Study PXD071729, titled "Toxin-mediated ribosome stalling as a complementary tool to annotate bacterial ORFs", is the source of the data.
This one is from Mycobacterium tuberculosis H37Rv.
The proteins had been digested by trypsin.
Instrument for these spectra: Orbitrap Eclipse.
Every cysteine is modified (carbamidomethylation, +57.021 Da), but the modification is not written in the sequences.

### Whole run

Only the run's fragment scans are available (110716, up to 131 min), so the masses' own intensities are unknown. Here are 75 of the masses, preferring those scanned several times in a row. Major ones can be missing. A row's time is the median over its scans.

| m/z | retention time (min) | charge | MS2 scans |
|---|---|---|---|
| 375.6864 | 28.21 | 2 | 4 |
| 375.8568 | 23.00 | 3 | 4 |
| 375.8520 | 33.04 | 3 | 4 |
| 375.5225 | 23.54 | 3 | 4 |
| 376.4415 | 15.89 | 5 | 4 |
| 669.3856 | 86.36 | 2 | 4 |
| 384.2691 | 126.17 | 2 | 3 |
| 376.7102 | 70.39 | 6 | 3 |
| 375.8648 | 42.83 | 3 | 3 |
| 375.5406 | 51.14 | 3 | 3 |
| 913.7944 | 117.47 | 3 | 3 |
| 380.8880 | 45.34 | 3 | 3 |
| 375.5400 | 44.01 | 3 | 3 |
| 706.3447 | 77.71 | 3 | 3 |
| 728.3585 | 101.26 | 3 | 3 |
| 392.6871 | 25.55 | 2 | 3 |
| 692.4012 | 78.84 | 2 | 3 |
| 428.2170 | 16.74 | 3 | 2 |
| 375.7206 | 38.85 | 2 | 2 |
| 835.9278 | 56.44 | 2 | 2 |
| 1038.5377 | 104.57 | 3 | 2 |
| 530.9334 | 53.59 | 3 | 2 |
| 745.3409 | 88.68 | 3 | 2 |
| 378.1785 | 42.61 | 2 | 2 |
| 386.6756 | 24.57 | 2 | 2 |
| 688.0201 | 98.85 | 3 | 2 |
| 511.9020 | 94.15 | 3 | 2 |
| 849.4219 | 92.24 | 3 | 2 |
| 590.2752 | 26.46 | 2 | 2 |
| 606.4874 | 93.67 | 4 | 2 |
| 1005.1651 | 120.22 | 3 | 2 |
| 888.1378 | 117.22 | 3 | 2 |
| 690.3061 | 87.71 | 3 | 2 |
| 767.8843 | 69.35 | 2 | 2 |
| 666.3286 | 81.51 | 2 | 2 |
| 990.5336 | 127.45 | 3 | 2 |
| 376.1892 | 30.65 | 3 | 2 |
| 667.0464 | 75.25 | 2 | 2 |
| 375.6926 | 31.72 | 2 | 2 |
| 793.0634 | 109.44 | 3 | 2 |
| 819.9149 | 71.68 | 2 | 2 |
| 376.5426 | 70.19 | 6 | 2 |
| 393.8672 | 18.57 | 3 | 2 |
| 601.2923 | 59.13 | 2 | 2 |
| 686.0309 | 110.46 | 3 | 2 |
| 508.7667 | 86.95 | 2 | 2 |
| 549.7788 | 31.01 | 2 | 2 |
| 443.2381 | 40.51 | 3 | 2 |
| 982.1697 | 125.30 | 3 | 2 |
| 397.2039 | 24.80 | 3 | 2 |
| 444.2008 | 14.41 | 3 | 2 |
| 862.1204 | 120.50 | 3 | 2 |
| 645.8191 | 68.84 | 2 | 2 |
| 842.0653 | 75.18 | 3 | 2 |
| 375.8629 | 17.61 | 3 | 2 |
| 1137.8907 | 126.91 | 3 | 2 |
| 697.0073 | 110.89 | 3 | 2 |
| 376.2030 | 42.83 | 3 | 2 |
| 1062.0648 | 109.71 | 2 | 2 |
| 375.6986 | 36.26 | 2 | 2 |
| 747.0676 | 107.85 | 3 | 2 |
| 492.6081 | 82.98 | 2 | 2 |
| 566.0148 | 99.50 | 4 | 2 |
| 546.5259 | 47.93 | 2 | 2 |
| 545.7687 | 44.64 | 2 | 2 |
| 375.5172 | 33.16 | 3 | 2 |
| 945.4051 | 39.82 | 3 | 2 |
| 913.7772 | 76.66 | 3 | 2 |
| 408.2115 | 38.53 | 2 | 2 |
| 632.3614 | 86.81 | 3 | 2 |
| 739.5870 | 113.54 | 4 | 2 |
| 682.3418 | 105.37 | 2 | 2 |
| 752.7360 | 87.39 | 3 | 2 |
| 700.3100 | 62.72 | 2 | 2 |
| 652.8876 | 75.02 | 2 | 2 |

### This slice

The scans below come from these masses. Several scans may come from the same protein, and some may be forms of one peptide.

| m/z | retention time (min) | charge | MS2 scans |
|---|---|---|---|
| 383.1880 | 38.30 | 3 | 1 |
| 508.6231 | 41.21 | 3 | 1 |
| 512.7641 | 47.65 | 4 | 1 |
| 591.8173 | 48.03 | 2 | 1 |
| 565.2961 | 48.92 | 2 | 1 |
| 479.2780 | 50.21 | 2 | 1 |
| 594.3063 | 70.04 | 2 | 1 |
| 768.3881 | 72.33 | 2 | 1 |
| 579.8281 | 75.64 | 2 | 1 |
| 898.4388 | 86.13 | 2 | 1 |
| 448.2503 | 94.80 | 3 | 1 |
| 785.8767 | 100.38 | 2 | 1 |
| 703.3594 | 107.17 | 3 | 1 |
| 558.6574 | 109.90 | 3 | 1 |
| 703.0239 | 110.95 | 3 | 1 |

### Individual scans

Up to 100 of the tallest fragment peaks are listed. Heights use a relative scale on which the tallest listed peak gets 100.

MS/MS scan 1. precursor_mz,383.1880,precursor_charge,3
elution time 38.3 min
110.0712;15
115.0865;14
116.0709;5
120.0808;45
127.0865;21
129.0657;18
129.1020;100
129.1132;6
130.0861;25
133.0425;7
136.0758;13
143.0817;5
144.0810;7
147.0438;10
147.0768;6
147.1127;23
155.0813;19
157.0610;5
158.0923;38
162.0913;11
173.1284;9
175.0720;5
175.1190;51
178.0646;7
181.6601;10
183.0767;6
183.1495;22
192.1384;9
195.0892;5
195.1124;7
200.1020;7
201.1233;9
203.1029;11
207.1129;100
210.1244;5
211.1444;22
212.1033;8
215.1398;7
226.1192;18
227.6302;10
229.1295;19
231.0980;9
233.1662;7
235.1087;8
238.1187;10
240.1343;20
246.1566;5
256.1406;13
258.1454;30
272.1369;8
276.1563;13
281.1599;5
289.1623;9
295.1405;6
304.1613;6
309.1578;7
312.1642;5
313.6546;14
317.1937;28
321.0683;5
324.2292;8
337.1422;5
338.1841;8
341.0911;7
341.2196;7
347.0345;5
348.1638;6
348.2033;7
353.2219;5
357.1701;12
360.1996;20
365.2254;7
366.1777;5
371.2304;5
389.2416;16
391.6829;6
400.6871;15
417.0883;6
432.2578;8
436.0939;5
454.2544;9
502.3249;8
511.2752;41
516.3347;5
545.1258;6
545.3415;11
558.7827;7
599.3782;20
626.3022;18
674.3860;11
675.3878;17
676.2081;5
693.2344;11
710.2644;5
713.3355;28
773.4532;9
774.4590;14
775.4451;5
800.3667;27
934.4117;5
Possible sequences:
  SFLSSDGHAAR 99%
From: Siderophore exporter MmpL4 (mmpL4, P9WJV3)
Fragment assignments: 207.1129 [a2], 175.1190 [y1], 120.0808 [imm F], 511.2752 [y5], 158.0923 [y1-NH3], 317.1937 [y3], 713.3355 [y7], 800.3667 [y8], 229.1295 [y2-NH3], 626.3022 [y6], 400.6871 [y8²⁺], 110.0712 [imm H], 313.6546 [y6²⁺], 256.1406 [y5²⁺], 357.1701 [y7²⁺], 227.6302 [y4²⁺], 454.2544 [y4], 235.1087 [b2], 348.1638 [y7-H2O²⁺], 129.1132 [imm R], 391.6829 [y8-H2O²⁺], 246.1566 [y2]
Probably mixed in: LKECCDKPLLEK, 4+, precursor 383.95. Ions: 147.1127 [y1], 276.1563 [y2], 371.2304 [b3], 389.2416 [y3], 502.3249 [y4], 599.3782 [y5], 934.4117 [b7]

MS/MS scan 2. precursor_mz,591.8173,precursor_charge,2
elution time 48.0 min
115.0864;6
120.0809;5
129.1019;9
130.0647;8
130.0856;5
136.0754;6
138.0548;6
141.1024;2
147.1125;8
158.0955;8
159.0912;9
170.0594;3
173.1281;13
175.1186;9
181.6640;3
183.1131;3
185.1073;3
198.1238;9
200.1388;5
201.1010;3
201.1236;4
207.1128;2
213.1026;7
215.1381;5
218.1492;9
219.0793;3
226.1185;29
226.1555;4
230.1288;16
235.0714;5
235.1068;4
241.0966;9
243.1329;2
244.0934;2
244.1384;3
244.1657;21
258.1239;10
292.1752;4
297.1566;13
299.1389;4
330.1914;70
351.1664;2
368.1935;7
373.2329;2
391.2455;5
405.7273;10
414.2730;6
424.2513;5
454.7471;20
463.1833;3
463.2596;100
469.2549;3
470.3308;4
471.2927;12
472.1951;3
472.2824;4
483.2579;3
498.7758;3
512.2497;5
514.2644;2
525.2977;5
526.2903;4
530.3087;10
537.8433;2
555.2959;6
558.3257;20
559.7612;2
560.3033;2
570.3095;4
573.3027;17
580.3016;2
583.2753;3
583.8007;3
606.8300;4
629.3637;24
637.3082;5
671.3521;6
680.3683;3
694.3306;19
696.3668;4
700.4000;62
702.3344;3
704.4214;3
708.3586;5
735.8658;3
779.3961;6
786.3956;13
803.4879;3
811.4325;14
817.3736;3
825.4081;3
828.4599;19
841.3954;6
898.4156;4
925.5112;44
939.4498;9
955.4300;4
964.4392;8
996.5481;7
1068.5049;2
Possible sequences:
  WAPQAASGPVAK 99%
From: Large ribosomal subunit protein uL22 (rplV, P9WHC1)
Fragment assignments: 463.2596 [y10²⁺], 700.4000 [y8], 925.5112 [y10], 226.1185 [internal PQ], 629.3637 [y7], 454.7471 [y10-NH3²⁺], 558.3257 [y6], 694.3306 [b7-H2O], 828.4599 [y9], 230.1288 [a2], 811.4325 [y9-NH3], 297.1566 [internal APQ], 471.2927 [y5], 258.1239 [b2], 405.7273 [y9-H2O²⁺], 129.1019 [y1-H2O], 218.1492 [y2], 159.0912 [imm W], 198.1238 [internal PQ-CO], 147.1125 [y1], 996.5481 [y11], 368.1935 [internal APQA], 414.2730 [y4], 512.2497 [internal PQAASG], 130.0856 [y1-NH3], 200.1388 [y2-H2O], 201.1236 [y2-NH3], 498.7758 [y11²⁺]

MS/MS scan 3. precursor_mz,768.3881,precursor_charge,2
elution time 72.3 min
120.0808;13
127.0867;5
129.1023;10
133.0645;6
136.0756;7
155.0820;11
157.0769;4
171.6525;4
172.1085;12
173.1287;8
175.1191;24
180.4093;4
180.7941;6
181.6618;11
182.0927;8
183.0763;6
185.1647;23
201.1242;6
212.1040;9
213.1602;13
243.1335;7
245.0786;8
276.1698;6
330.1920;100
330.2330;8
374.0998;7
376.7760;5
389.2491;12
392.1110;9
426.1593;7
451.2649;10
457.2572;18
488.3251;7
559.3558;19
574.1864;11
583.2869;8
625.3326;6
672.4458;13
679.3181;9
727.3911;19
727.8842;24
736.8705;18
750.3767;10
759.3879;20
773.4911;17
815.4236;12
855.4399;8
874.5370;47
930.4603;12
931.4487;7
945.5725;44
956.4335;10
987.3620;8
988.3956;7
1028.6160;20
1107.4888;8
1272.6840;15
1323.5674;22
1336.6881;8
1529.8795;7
Possible sequences:
  QADEM(ox)ATTIAVLTR 99%
From: Siderophore exporter MmpL4 (mmpL4, P9WJV3)
Fragment assignments: 874.5370 [y8], 945.5725 [y9], 175.1191 [y1], 759.3879 [prec-H2O²⁺], 1028.6160 [y10-CH4SO], 559.3558 [y5], 773.4911 [y7], 1272.6840 [y12-CH4SO], 672.4458 [y6], 389.2491 [y3], 172.1085 [a2], 574.1864 [b5-NH3], 392.1110 [internal DEM(ox)], 1336.6881 [y12], 182.0927 [b2-H2O], 426.1593 [b4-H2O], 488.3251 [y4], 374.0998 [internal DEM(ox)-H2O], 183.0763 [b2-NH3], 276.1698 [y2]

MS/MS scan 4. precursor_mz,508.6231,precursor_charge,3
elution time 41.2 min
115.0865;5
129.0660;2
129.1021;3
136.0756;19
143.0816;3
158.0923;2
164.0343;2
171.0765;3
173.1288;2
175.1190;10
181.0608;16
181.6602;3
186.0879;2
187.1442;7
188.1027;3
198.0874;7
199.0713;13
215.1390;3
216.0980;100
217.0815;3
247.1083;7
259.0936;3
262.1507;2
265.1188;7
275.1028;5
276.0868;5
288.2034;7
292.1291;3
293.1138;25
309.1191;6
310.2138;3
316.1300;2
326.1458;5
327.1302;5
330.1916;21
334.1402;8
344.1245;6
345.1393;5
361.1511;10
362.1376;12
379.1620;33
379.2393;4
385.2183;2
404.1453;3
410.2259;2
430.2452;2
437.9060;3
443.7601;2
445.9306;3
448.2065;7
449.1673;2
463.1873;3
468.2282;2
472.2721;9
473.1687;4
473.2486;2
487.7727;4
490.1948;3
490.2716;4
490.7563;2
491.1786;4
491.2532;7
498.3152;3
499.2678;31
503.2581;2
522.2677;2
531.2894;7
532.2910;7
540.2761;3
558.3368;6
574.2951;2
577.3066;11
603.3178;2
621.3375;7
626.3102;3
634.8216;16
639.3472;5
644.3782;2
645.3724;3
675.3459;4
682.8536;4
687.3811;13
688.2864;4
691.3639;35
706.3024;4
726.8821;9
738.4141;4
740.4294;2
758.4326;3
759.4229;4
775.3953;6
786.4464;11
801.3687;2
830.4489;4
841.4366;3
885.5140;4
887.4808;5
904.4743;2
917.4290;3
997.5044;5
Possible sequences:
  TSHITVVVESRPAK 90%
From: Large ribosomal subunit protein uL22 (rplV, P9WHC1)
Fragment assignments: 687.3811 [y6], 786.4464 [y7], 621.3375 [b6-H2O], 558.3368 [y5], 326.1458 [b3], 639.3472 [b6], 738.4141 [b7], 885.5140 [y8], 171.0765 [b2-H2O], 540.2761 [b5], 445.9306 [y12³⁺], 129.1021 [y1-H2O], 385.2183 [y7-NH3²⁺], 522.2677 [b5-H2O]

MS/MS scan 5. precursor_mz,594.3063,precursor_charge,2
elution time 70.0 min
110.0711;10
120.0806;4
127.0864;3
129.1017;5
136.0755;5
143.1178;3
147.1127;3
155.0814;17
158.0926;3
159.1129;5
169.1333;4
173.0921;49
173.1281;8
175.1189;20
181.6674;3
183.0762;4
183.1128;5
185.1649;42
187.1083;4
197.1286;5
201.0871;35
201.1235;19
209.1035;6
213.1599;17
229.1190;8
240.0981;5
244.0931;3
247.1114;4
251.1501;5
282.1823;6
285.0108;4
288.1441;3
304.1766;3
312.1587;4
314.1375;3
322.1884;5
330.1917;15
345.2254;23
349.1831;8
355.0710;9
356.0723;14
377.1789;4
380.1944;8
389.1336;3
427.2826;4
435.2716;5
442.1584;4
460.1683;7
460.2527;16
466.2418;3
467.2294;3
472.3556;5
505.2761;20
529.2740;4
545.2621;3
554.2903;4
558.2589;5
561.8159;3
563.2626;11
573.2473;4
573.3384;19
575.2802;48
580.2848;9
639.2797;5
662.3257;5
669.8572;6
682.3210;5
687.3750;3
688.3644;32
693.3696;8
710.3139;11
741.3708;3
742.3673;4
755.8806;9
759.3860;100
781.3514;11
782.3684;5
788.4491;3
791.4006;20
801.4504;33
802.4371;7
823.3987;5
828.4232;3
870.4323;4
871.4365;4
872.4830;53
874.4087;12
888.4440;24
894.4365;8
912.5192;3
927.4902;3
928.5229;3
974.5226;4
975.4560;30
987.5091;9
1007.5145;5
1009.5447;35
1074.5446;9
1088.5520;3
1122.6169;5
Possible sequences:
  VLTDPVWSDR 99%
From: Uncharacterized protein Rv0906 (Rv0906, P9WKP3)
Fragment assignments: 759.3860 [y6], 185.1649 [a2], 975.4560 [y8], 175.1189 [y1], 213.1599 [b2], 874.4087 [y7], 563.2626 [y4], 380.1944 [y6²⁺], 662.3257 [y5], 312.1587 [internal DPV], 377.1789 [y3], 314.1375 [internal TDP], 1088.5520 [y9], 158.0926 [y1-NH3], 741.3708 [y6-H2O]
Probably mixed in: AEAGDTDIHALLPESSR, 3+, precursor 594.63. Ions: 201.0871 [b2], 349.1831 [y3], 575.2802 [y5], 688.3644 [y6], 801.4504 [y7], 872.4830 [y8], 1009.5447 [y9]

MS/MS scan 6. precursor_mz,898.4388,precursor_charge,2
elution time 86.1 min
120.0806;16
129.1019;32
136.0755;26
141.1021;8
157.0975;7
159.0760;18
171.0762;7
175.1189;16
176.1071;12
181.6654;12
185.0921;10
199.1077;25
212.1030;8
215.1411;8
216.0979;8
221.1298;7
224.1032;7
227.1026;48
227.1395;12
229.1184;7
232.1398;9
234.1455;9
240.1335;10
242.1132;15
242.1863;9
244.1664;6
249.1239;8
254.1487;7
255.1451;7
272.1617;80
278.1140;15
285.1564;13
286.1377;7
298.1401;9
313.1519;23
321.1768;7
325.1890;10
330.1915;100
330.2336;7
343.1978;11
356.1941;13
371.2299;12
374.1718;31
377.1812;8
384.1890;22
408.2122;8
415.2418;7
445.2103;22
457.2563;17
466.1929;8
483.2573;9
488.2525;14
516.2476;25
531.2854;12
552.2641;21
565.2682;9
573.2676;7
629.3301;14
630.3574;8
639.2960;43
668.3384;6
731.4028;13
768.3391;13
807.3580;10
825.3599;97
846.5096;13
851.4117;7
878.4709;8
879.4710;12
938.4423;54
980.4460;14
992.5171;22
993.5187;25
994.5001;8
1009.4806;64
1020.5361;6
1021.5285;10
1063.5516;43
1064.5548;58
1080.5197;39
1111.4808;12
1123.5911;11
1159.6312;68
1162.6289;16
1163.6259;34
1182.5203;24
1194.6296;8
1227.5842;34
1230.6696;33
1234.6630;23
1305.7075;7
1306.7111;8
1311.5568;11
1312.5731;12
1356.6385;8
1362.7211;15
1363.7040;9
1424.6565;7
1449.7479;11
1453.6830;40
Possible sequences: not identified
Some peaks fit a peptide that may have been co-isolated: FTPSGAAVANFTVASTPR, 2+, precursor 897.46. Ions: 175.1189 [y1], 249.1239 [b2], 531.2854 [y5], 630.3574 [y6], 731.4028 [y7], 878.4709 [y8], 992.5171 [y9], 1063.5516 [y10], 1162.6289 [y11]

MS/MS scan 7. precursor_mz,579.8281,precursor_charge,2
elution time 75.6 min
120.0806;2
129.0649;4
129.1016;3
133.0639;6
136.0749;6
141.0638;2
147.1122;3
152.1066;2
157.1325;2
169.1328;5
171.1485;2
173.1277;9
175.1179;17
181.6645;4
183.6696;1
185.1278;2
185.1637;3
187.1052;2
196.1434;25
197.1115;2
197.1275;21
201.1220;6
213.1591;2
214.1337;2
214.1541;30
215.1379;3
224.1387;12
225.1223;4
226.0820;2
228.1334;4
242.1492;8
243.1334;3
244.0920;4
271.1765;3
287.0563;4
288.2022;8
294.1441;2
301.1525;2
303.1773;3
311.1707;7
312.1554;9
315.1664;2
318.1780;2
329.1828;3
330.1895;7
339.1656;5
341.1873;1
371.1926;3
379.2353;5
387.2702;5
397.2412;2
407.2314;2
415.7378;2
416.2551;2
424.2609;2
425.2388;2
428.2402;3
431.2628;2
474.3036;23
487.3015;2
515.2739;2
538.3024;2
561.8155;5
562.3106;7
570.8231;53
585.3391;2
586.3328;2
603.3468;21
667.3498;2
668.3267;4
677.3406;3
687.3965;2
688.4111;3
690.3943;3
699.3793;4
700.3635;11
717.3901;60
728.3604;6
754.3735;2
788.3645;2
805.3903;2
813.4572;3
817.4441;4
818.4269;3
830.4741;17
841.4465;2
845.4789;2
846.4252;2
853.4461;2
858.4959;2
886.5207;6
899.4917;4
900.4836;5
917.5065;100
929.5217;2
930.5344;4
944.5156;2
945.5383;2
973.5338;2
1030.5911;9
Possible sequences:
  QLSLNESVLR 99%
From: Small ribosomal subunit protein bS6 (rpsF, P9WH31)
Fragment assignments: 917.5065 [y8], 717.3901 [y6], 570.8231 [prec-H2O²⁺], 214.1541 [a2], 474.3036 [y4], 603.3468 [y5], 830.4741 [y7], 175.1179 [y1], 224.1387 [b2-H2O], 700.3635 [y6-NH3], 173.1277 [internal LS-CO], 1030.5911 [y9], 312.1554 [b3-NH3], 242.1492 [b2], 288.2022 [y2], 311.1707 [b3-H2O], 201.1220 [internal LS], 900.4836 [y8-NH3], 387.2702 [y3], 244.0920 [internal NE], 228.1334 [internal LN], 225.1223 [b2-NH3], 668.3267 [b6-NH3], 699.3793 [y6-H2O], 899.4917 [y8-H2O], 329.1828 [b3], 271.1765 [y2-NH3], 185.1637 [internal VL-CO], 754.3735 [b7-H2O], 315.1664 [internal SLN], 425.2388 [b4-NH3], 853.4461 [b8-H2O], 407.2314 [y7-NH3²⁺], 226.0820 [internal NE-H2O], 415.7378 [y7²⁺], 585.3391 [y5-H2O], 213.1591 [internal VL], 538.3024 [b5-H2O]

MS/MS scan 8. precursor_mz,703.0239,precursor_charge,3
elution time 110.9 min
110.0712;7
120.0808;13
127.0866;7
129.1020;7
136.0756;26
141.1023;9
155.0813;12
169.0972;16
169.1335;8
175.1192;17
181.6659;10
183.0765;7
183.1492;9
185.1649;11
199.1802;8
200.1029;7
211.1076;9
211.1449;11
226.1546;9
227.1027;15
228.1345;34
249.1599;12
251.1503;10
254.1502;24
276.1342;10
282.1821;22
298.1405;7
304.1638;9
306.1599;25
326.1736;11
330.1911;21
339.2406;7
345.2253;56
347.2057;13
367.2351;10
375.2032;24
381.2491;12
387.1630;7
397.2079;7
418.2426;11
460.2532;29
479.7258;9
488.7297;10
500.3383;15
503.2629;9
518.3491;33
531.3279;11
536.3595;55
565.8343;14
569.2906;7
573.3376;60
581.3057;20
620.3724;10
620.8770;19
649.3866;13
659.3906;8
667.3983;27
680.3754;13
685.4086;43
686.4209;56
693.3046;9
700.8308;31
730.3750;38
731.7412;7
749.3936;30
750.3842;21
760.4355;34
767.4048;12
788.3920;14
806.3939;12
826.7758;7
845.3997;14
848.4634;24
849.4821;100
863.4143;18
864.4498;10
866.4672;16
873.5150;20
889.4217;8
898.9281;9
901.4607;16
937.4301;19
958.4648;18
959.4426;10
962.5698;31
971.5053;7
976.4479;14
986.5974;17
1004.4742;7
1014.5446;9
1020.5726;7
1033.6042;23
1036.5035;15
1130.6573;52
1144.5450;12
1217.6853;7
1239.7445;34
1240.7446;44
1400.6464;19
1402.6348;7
Possible sequences:
  M(ox)RPYEIMVILDPTLDER 90%
From: Small ribosomal subunit protein bS6 (rpsF, P9WH31)
Fragment assignments: 730.3750 [y6], 136.0756 [imm Y], 937.4301 [b7], 958.4648 [y8], 175.1192 [y1], 1036.5035 [b8], 788.3920 [b13²⁺], 845.3997 [y7], 806.3939 [b6], 693.3046 [b5], 304.1638 [y2], 971.5053 [y16-H2O²⁺]
Probably mixed in: VQFQSGGANSPALYLLDGLR, 3+, precursor 702.71. Ions: 228.1345 [b2], 345.2253 [y3], 375.2032 [b3], 460.2532 [y4], 503.2629 [b4], 573.3376 [y5], 686.4209 [y6], 849.4821 [y7], 889.4217 [b9], 962.5698 [y8], 976.4479 [b10], 1033.6042 [y9], 1130.6573 [y10], 1144.5450 [b12], 1217.6853 [y11]

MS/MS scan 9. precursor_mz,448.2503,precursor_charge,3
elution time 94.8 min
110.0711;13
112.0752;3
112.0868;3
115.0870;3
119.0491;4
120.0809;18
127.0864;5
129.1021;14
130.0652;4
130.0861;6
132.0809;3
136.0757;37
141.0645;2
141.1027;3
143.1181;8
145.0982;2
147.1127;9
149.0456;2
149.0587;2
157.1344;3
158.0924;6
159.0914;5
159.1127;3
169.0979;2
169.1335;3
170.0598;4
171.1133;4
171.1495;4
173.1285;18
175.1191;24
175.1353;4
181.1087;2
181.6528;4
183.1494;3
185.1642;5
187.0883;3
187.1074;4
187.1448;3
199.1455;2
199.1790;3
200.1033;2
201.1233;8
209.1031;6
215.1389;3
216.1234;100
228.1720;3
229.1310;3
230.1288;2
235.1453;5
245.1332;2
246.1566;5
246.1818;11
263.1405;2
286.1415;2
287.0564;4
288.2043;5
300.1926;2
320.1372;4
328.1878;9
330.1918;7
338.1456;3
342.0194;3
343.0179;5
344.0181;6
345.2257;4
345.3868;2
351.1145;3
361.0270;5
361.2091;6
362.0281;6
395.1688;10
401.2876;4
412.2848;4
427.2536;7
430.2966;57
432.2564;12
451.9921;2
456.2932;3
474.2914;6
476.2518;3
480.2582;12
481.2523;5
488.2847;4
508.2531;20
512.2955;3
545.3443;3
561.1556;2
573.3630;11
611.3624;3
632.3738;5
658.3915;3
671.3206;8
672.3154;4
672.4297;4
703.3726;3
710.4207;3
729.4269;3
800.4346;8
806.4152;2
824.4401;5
Possible sequences:
  HAEGIYVVIDVK 99%
From: Small ribosomal subunit protein bS6 (rpsF, P9WH31)
Fragment assignments: 136.0757 [imm Y], 508.2531 [b5], 129.1021 [y1-H2O], 110.0711 [imm H], 480.2582 [a5], 246.1818 [y2], 573.3630 [y5], 395.1688 [b4], 147.1127 [y1], 328.1878 [internal VID], 671.3206 [b6], 427.2536 [internal VVID], 130.0861 [y1-NH3], 209.1031 [b2], 361.2091 [y3], 474.2914 [y4], 320.1372 [b3-H2O], 672.4297 [y6], 338.1456 [b3], 228.1720 [y2-H2O], 181.1087 [y3²⁺]

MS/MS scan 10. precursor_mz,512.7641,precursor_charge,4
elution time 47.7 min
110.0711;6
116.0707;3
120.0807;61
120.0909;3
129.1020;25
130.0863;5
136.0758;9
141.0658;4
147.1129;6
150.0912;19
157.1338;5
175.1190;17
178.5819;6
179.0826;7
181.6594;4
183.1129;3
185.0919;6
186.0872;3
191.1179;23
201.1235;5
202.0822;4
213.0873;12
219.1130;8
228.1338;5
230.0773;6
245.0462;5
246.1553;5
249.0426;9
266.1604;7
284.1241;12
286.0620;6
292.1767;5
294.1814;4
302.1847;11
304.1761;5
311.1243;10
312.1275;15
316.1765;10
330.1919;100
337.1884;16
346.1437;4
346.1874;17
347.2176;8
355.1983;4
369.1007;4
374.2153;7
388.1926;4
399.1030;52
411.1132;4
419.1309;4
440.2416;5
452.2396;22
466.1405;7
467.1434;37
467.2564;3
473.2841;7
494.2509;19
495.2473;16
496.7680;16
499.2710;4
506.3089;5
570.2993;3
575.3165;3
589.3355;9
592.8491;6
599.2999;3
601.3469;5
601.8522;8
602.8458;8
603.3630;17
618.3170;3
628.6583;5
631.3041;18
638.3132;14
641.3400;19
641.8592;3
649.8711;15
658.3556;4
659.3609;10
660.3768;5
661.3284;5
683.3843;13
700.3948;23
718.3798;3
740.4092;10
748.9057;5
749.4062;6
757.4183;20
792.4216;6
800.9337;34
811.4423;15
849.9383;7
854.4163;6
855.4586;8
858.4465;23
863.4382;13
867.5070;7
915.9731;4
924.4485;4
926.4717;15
Possible sequences:
  FANDSNTNARPEKPFIAR 99%
From: Siderophore exporter MmpL4 (mmpL4, P9WJV3)
Fragment assignments: 120.0807 [imm F], 800.9337 [y14²⁺], 858.4465 [y15²⁺], 191.1179 [a2], 700.3948 [y12²⁺], 757.4183 [y13²⁺], 603.3630 [y5], 175.1190 [y1], 337.1884 [internal PEK-H2O], 649.8711 [y11²⁺], 302.1847 [y5²⁺], 219.1130 [b2], 849.9383 [y15-NH3²⁺], 749.4062 [y13-NH3²⁺ M+1], 792.4216 [y14-NH3²⁺], 592.8491 [y10²⁺], 748.9057 [y13-NH3²⁺], 506.3089 [y4], 246.1553 [y2], 355.1983 [internal PEK]

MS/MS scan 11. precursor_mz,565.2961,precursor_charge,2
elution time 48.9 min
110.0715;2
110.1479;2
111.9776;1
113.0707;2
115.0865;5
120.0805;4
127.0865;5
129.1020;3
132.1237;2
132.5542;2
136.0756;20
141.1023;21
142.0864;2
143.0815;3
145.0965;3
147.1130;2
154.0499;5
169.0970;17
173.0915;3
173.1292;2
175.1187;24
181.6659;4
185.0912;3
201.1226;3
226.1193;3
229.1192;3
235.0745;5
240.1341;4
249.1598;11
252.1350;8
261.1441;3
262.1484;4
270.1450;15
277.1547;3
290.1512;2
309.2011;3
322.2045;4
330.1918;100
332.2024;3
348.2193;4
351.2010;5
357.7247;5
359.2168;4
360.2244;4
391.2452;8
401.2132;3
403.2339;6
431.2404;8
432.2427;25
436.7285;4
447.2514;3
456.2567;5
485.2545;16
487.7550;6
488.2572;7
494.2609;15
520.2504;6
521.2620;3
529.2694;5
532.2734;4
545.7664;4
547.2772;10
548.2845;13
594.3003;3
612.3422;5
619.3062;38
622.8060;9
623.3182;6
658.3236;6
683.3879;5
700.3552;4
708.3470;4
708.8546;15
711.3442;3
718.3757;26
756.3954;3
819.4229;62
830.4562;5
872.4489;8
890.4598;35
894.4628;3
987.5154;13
Possible sequences:
  AAPATVSELDR 99%
From: Small ribosomal subunit protein bS6 (rpsF, P9WH31)
Fragment assignments: 819.4229 [y7], 619.3062 [y5], 890.4598 [y8], 718.3757 [y6], 175.1187 [y1], 485.2545 [y9-H2O²⁺], 494.2609 [y9²⁺], 270.1450 [internal PAT], 987.5154 [y9], 872.4489 [y8-H2O], 252.1350 [internal PAT-H2O], 403.2339 [y3], 115.0865 [a2], 532.2734 [y4], 700.3552 [y6-H2O], 436.7285 [y8-H2O²⁺], 240.1341 [b3], 143.0815 [b2], 401.2132 [y7-H2O²⁺], 521.2620 [y10-NH3²⁺], 290.1512 [y2]

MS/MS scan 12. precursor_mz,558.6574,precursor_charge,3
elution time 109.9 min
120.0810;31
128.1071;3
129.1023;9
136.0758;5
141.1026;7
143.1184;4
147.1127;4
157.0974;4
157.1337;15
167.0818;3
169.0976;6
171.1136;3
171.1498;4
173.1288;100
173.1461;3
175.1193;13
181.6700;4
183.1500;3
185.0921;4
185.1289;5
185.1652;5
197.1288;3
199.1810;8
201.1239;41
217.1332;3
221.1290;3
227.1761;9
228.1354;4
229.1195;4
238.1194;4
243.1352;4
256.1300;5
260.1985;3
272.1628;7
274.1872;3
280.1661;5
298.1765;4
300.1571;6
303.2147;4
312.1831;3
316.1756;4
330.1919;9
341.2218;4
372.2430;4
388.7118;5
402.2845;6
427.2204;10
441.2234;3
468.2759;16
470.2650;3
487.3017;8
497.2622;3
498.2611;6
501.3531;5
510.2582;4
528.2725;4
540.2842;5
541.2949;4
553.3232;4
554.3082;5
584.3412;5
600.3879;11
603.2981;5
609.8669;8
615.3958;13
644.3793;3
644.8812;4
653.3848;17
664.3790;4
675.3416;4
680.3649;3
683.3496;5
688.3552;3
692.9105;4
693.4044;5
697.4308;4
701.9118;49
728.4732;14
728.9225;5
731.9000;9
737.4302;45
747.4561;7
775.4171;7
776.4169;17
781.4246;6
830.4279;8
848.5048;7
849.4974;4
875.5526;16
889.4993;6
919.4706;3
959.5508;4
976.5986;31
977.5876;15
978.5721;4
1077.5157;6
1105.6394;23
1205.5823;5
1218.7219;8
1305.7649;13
Possible sequences:
  TVAPSLETFLNVVRK 99%
From: Small ribosomal subunit protein bS6 (rpsF, P9WH31)
Fragment assignments: 173.1288 [a2], 701.9118 [y12²⁺], 737.4302 [y13²⁺], 201.1239 [b2], 120.0810 [imm F], 976.5986 [y8], 1105.6394 [y9], 653.3848 [y11²⁺], 875.5526 [y7], 468.2759 [y12³⁺], 728.4732 [y6], 615.3958 [y5], 1305.7649 [y11], 427.2204 [internal PSLE], 129.1023 [y1-H2O], 1218.7219 [y10], 609.8669 [y10²⁺], 272.1628 [b3], 141.1026 [internal AP-CO], 781.4246 [b8-H2O], 402.2845 [y3], 169.0976 [internal AP], 280.1661 [internal PSL-H2O], 256.1300 [internal APS], 728.9225 [y13-NH3²⁺], 501.3531 [y4], 693.4044 [y12-NH3²⁺], 185.0921 [internal PS], 143.1184 [internal VA-CO], 553.3232 [y9²⁺], 692.9105 [y12-H2O²⁺], 644.8812 [y11-H2O²⁺ M+1], 528.2725 [internal PSLET], 147.1127 [y1], 157.0974 [internal PS-CO], 675.3416 [internal PSLETF], 238.1194 [internal APS-H2O], 243.1352 [internal LE], 298.1765 [internal PSL], 303.2147 [y2], 228.1354 [internal LN], 644.3793 [y11-H2O²⁺], 167.0818 [internal PS-H2O], 171.1136 [internal VA], 680.3649 [b7-H2O]

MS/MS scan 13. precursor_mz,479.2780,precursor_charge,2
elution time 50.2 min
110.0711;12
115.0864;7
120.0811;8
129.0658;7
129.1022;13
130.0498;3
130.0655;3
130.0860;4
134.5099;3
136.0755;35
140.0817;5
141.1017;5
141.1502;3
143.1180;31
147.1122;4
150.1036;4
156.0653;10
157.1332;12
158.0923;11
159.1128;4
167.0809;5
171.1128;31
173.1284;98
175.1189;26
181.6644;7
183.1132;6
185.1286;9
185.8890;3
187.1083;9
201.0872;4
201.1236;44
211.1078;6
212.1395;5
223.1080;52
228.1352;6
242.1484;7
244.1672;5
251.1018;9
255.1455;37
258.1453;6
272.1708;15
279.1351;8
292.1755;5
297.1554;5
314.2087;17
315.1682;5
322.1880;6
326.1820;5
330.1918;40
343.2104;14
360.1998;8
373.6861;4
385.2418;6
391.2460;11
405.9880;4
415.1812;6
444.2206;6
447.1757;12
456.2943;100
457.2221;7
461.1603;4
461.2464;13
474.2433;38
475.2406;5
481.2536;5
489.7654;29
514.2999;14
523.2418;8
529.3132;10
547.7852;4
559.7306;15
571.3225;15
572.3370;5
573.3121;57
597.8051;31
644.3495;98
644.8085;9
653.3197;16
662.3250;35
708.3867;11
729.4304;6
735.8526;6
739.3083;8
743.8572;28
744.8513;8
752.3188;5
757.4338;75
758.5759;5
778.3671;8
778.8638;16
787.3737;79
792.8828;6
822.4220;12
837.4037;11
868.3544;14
Possible sequences:
  SLLAVNQGR 99%
From: Uncharacterized protein Rv2082 (Rv2082, Q10690)
Fragment assignments: 644.3495 [y6], 173.1284 [a2], 757.4338 [y7], 573.3121 [y5], 201.1236 [b2], 474.2433 [y4], 175.1189 [y1], 314.2087 [b3], 158.0923 [y1-NH3], 360.1998 [y3], 385.2418 [b4], 183.1132 [b2-H2O]

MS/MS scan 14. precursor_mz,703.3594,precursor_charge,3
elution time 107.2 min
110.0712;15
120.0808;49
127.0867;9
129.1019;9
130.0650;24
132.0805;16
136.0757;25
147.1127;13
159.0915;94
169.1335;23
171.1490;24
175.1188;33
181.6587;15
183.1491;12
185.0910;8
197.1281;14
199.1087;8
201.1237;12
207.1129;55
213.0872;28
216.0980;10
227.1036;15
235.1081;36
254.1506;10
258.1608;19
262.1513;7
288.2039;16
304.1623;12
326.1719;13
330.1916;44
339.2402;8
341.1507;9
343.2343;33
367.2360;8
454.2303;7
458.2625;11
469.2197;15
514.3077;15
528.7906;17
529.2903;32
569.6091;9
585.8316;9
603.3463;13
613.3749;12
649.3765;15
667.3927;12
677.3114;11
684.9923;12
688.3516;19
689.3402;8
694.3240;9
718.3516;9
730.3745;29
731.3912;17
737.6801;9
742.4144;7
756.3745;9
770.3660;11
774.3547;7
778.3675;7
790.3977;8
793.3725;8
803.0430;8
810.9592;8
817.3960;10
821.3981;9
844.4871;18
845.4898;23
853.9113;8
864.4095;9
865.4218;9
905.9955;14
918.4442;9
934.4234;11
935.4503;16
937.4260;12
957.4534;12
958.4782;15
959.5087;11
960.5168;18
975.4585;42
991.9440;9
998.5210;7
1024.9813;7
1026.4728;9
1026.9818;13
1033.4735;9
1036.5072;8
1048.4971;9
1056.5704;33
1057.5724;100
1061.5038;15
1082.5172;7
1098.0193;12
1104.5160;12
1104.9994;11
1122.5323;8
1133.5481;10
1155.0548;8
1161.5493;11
Possible sequences:
  AAPVGLFVETFGTETEDPVK at M+1 90%
From: S-adenosylmethionine synthase (metK, P9WGV1)
Fragment assignments: 120.0808 [imm F], 975.4585 [y9], 343.2343 [y3], 688.3516 [y6], 147.1127 [y1], 1104.5160 [y10-H2O], 957.4534 [y9-H2O], 458.2625 [y4], 817.3960 [y7], 918.4442 [y8], 129.1019 [y1-H2O], 1122.5323 [y10]

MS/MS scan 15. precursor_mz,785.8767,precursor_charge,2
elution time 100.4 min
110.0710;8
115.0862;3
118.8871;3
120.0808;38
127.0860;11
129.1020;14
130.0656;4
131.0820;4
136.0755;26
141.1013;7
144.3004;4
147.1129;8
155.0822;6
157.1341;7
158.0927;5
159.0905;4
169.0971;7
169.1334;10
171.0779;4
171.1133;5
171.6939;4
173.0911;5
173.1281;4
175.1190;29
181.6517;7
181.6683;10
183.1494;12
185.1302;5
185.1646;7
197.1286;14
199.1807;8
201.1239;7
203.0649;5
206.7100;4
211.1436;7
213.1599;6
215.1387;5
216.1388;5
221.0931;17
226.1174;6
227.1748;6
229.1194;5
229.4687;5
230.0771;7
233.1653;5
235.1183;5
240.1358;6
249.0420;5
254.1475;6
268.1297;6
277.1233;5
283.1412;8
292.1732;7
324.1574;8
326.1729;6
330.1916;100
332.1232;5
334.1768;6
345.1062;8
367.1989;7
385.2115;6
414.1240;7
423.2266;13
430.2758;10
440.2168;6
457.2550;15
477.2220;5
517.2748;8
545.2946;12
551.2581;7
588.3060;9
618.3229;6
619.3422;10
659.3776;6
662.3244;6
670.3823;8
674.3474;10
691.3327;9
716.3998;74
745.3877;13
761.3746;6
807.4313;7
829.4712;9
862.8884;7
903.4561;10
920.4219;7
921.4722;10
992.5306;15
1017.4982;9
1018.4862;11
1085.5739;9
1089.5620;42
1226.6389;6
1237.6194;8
Possible sequences:
  NDDSFYLPPEVFK 99%
From: Siderophore exporter MmpL4 (mmpL4, P9WJV3)
Fragment assignments: 716.3998 [y6], 120.0808 [imm F], 136.0755 [imm Y], 992.5306 [y8], 129.1020 [y1-H2O], 619.3422 [y5], 829.4712 [y7], 147.1129 [y1], 345.1062 [b3], 324.1574 [internal PPE], 230.0771 [b2], 414.1240 [b4-H2O], 1226.6389 [y10], 326.1729 [internal PEV], 662.3244 [y11-H2O²⁺]

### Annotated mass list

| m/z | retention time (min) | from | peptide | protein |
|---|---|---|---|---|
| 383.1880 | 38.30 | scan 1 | SFLSSDGHAAR | mmpL4 |
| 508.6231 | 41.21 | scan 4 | TSHITVVVESRPAK | rplV |
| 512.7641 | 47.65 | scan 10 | FANDSNTNARPEKPFIAR | mmpL4 |
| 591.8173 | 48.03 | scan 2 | WAPQAASGPVAK | rplV |
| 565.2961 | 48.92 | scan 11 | AAPATVSELDR | rpsF |
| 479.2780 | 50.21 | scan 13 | SLLAVNQGR | Rv2082 |
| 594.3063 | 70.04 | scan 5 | VLTDPVWSDR | Rv0906 |
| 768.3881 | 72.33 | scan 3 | QADEM(ox)ATTIAVLTR | mmpL4 |
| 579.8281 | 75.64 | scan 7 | QLSLNESVLR | rpsF |
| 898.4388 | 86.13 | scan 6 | unassigned | - |
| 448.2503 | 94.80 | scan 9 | HAEGIYVVIDVK | rpsF |
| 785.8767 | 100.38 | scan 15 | NDDSFYLPPEVFK | mmpL4 |
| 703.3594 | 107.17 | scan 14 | AAPVGLFVETFGTETEDPVK at M+1 | metK |
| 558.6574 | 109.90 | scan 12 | TVAPSLETFLNVVRK | rpsF |
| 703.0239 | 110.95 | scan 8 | M(ox)RPYEIMVILDPTLDER | rpsF |

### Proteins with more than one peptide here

- Scans 1, 3, 10 and 15: 4 peptides of Siderophore exporter MmpL4 (mmpL4, P9WJV3). These scans cover residues 5-22, 520-533, 680-692 and 702-712 of its 967 residues.
- Scans 2 and 4: 2 peptides of Large ribosomal subunit protein uL22 (rplV, P9WHC1). These scans cover residues 48-59 and 110-123 of its 197 residues.
- Scans 7, 8, 9, 11 and 12: 5 peptides of Small ribosomal subunit protein bS6 (rpsF, P9WH31). These scans cover residues 1-32 and 55-87 of its 96 residues.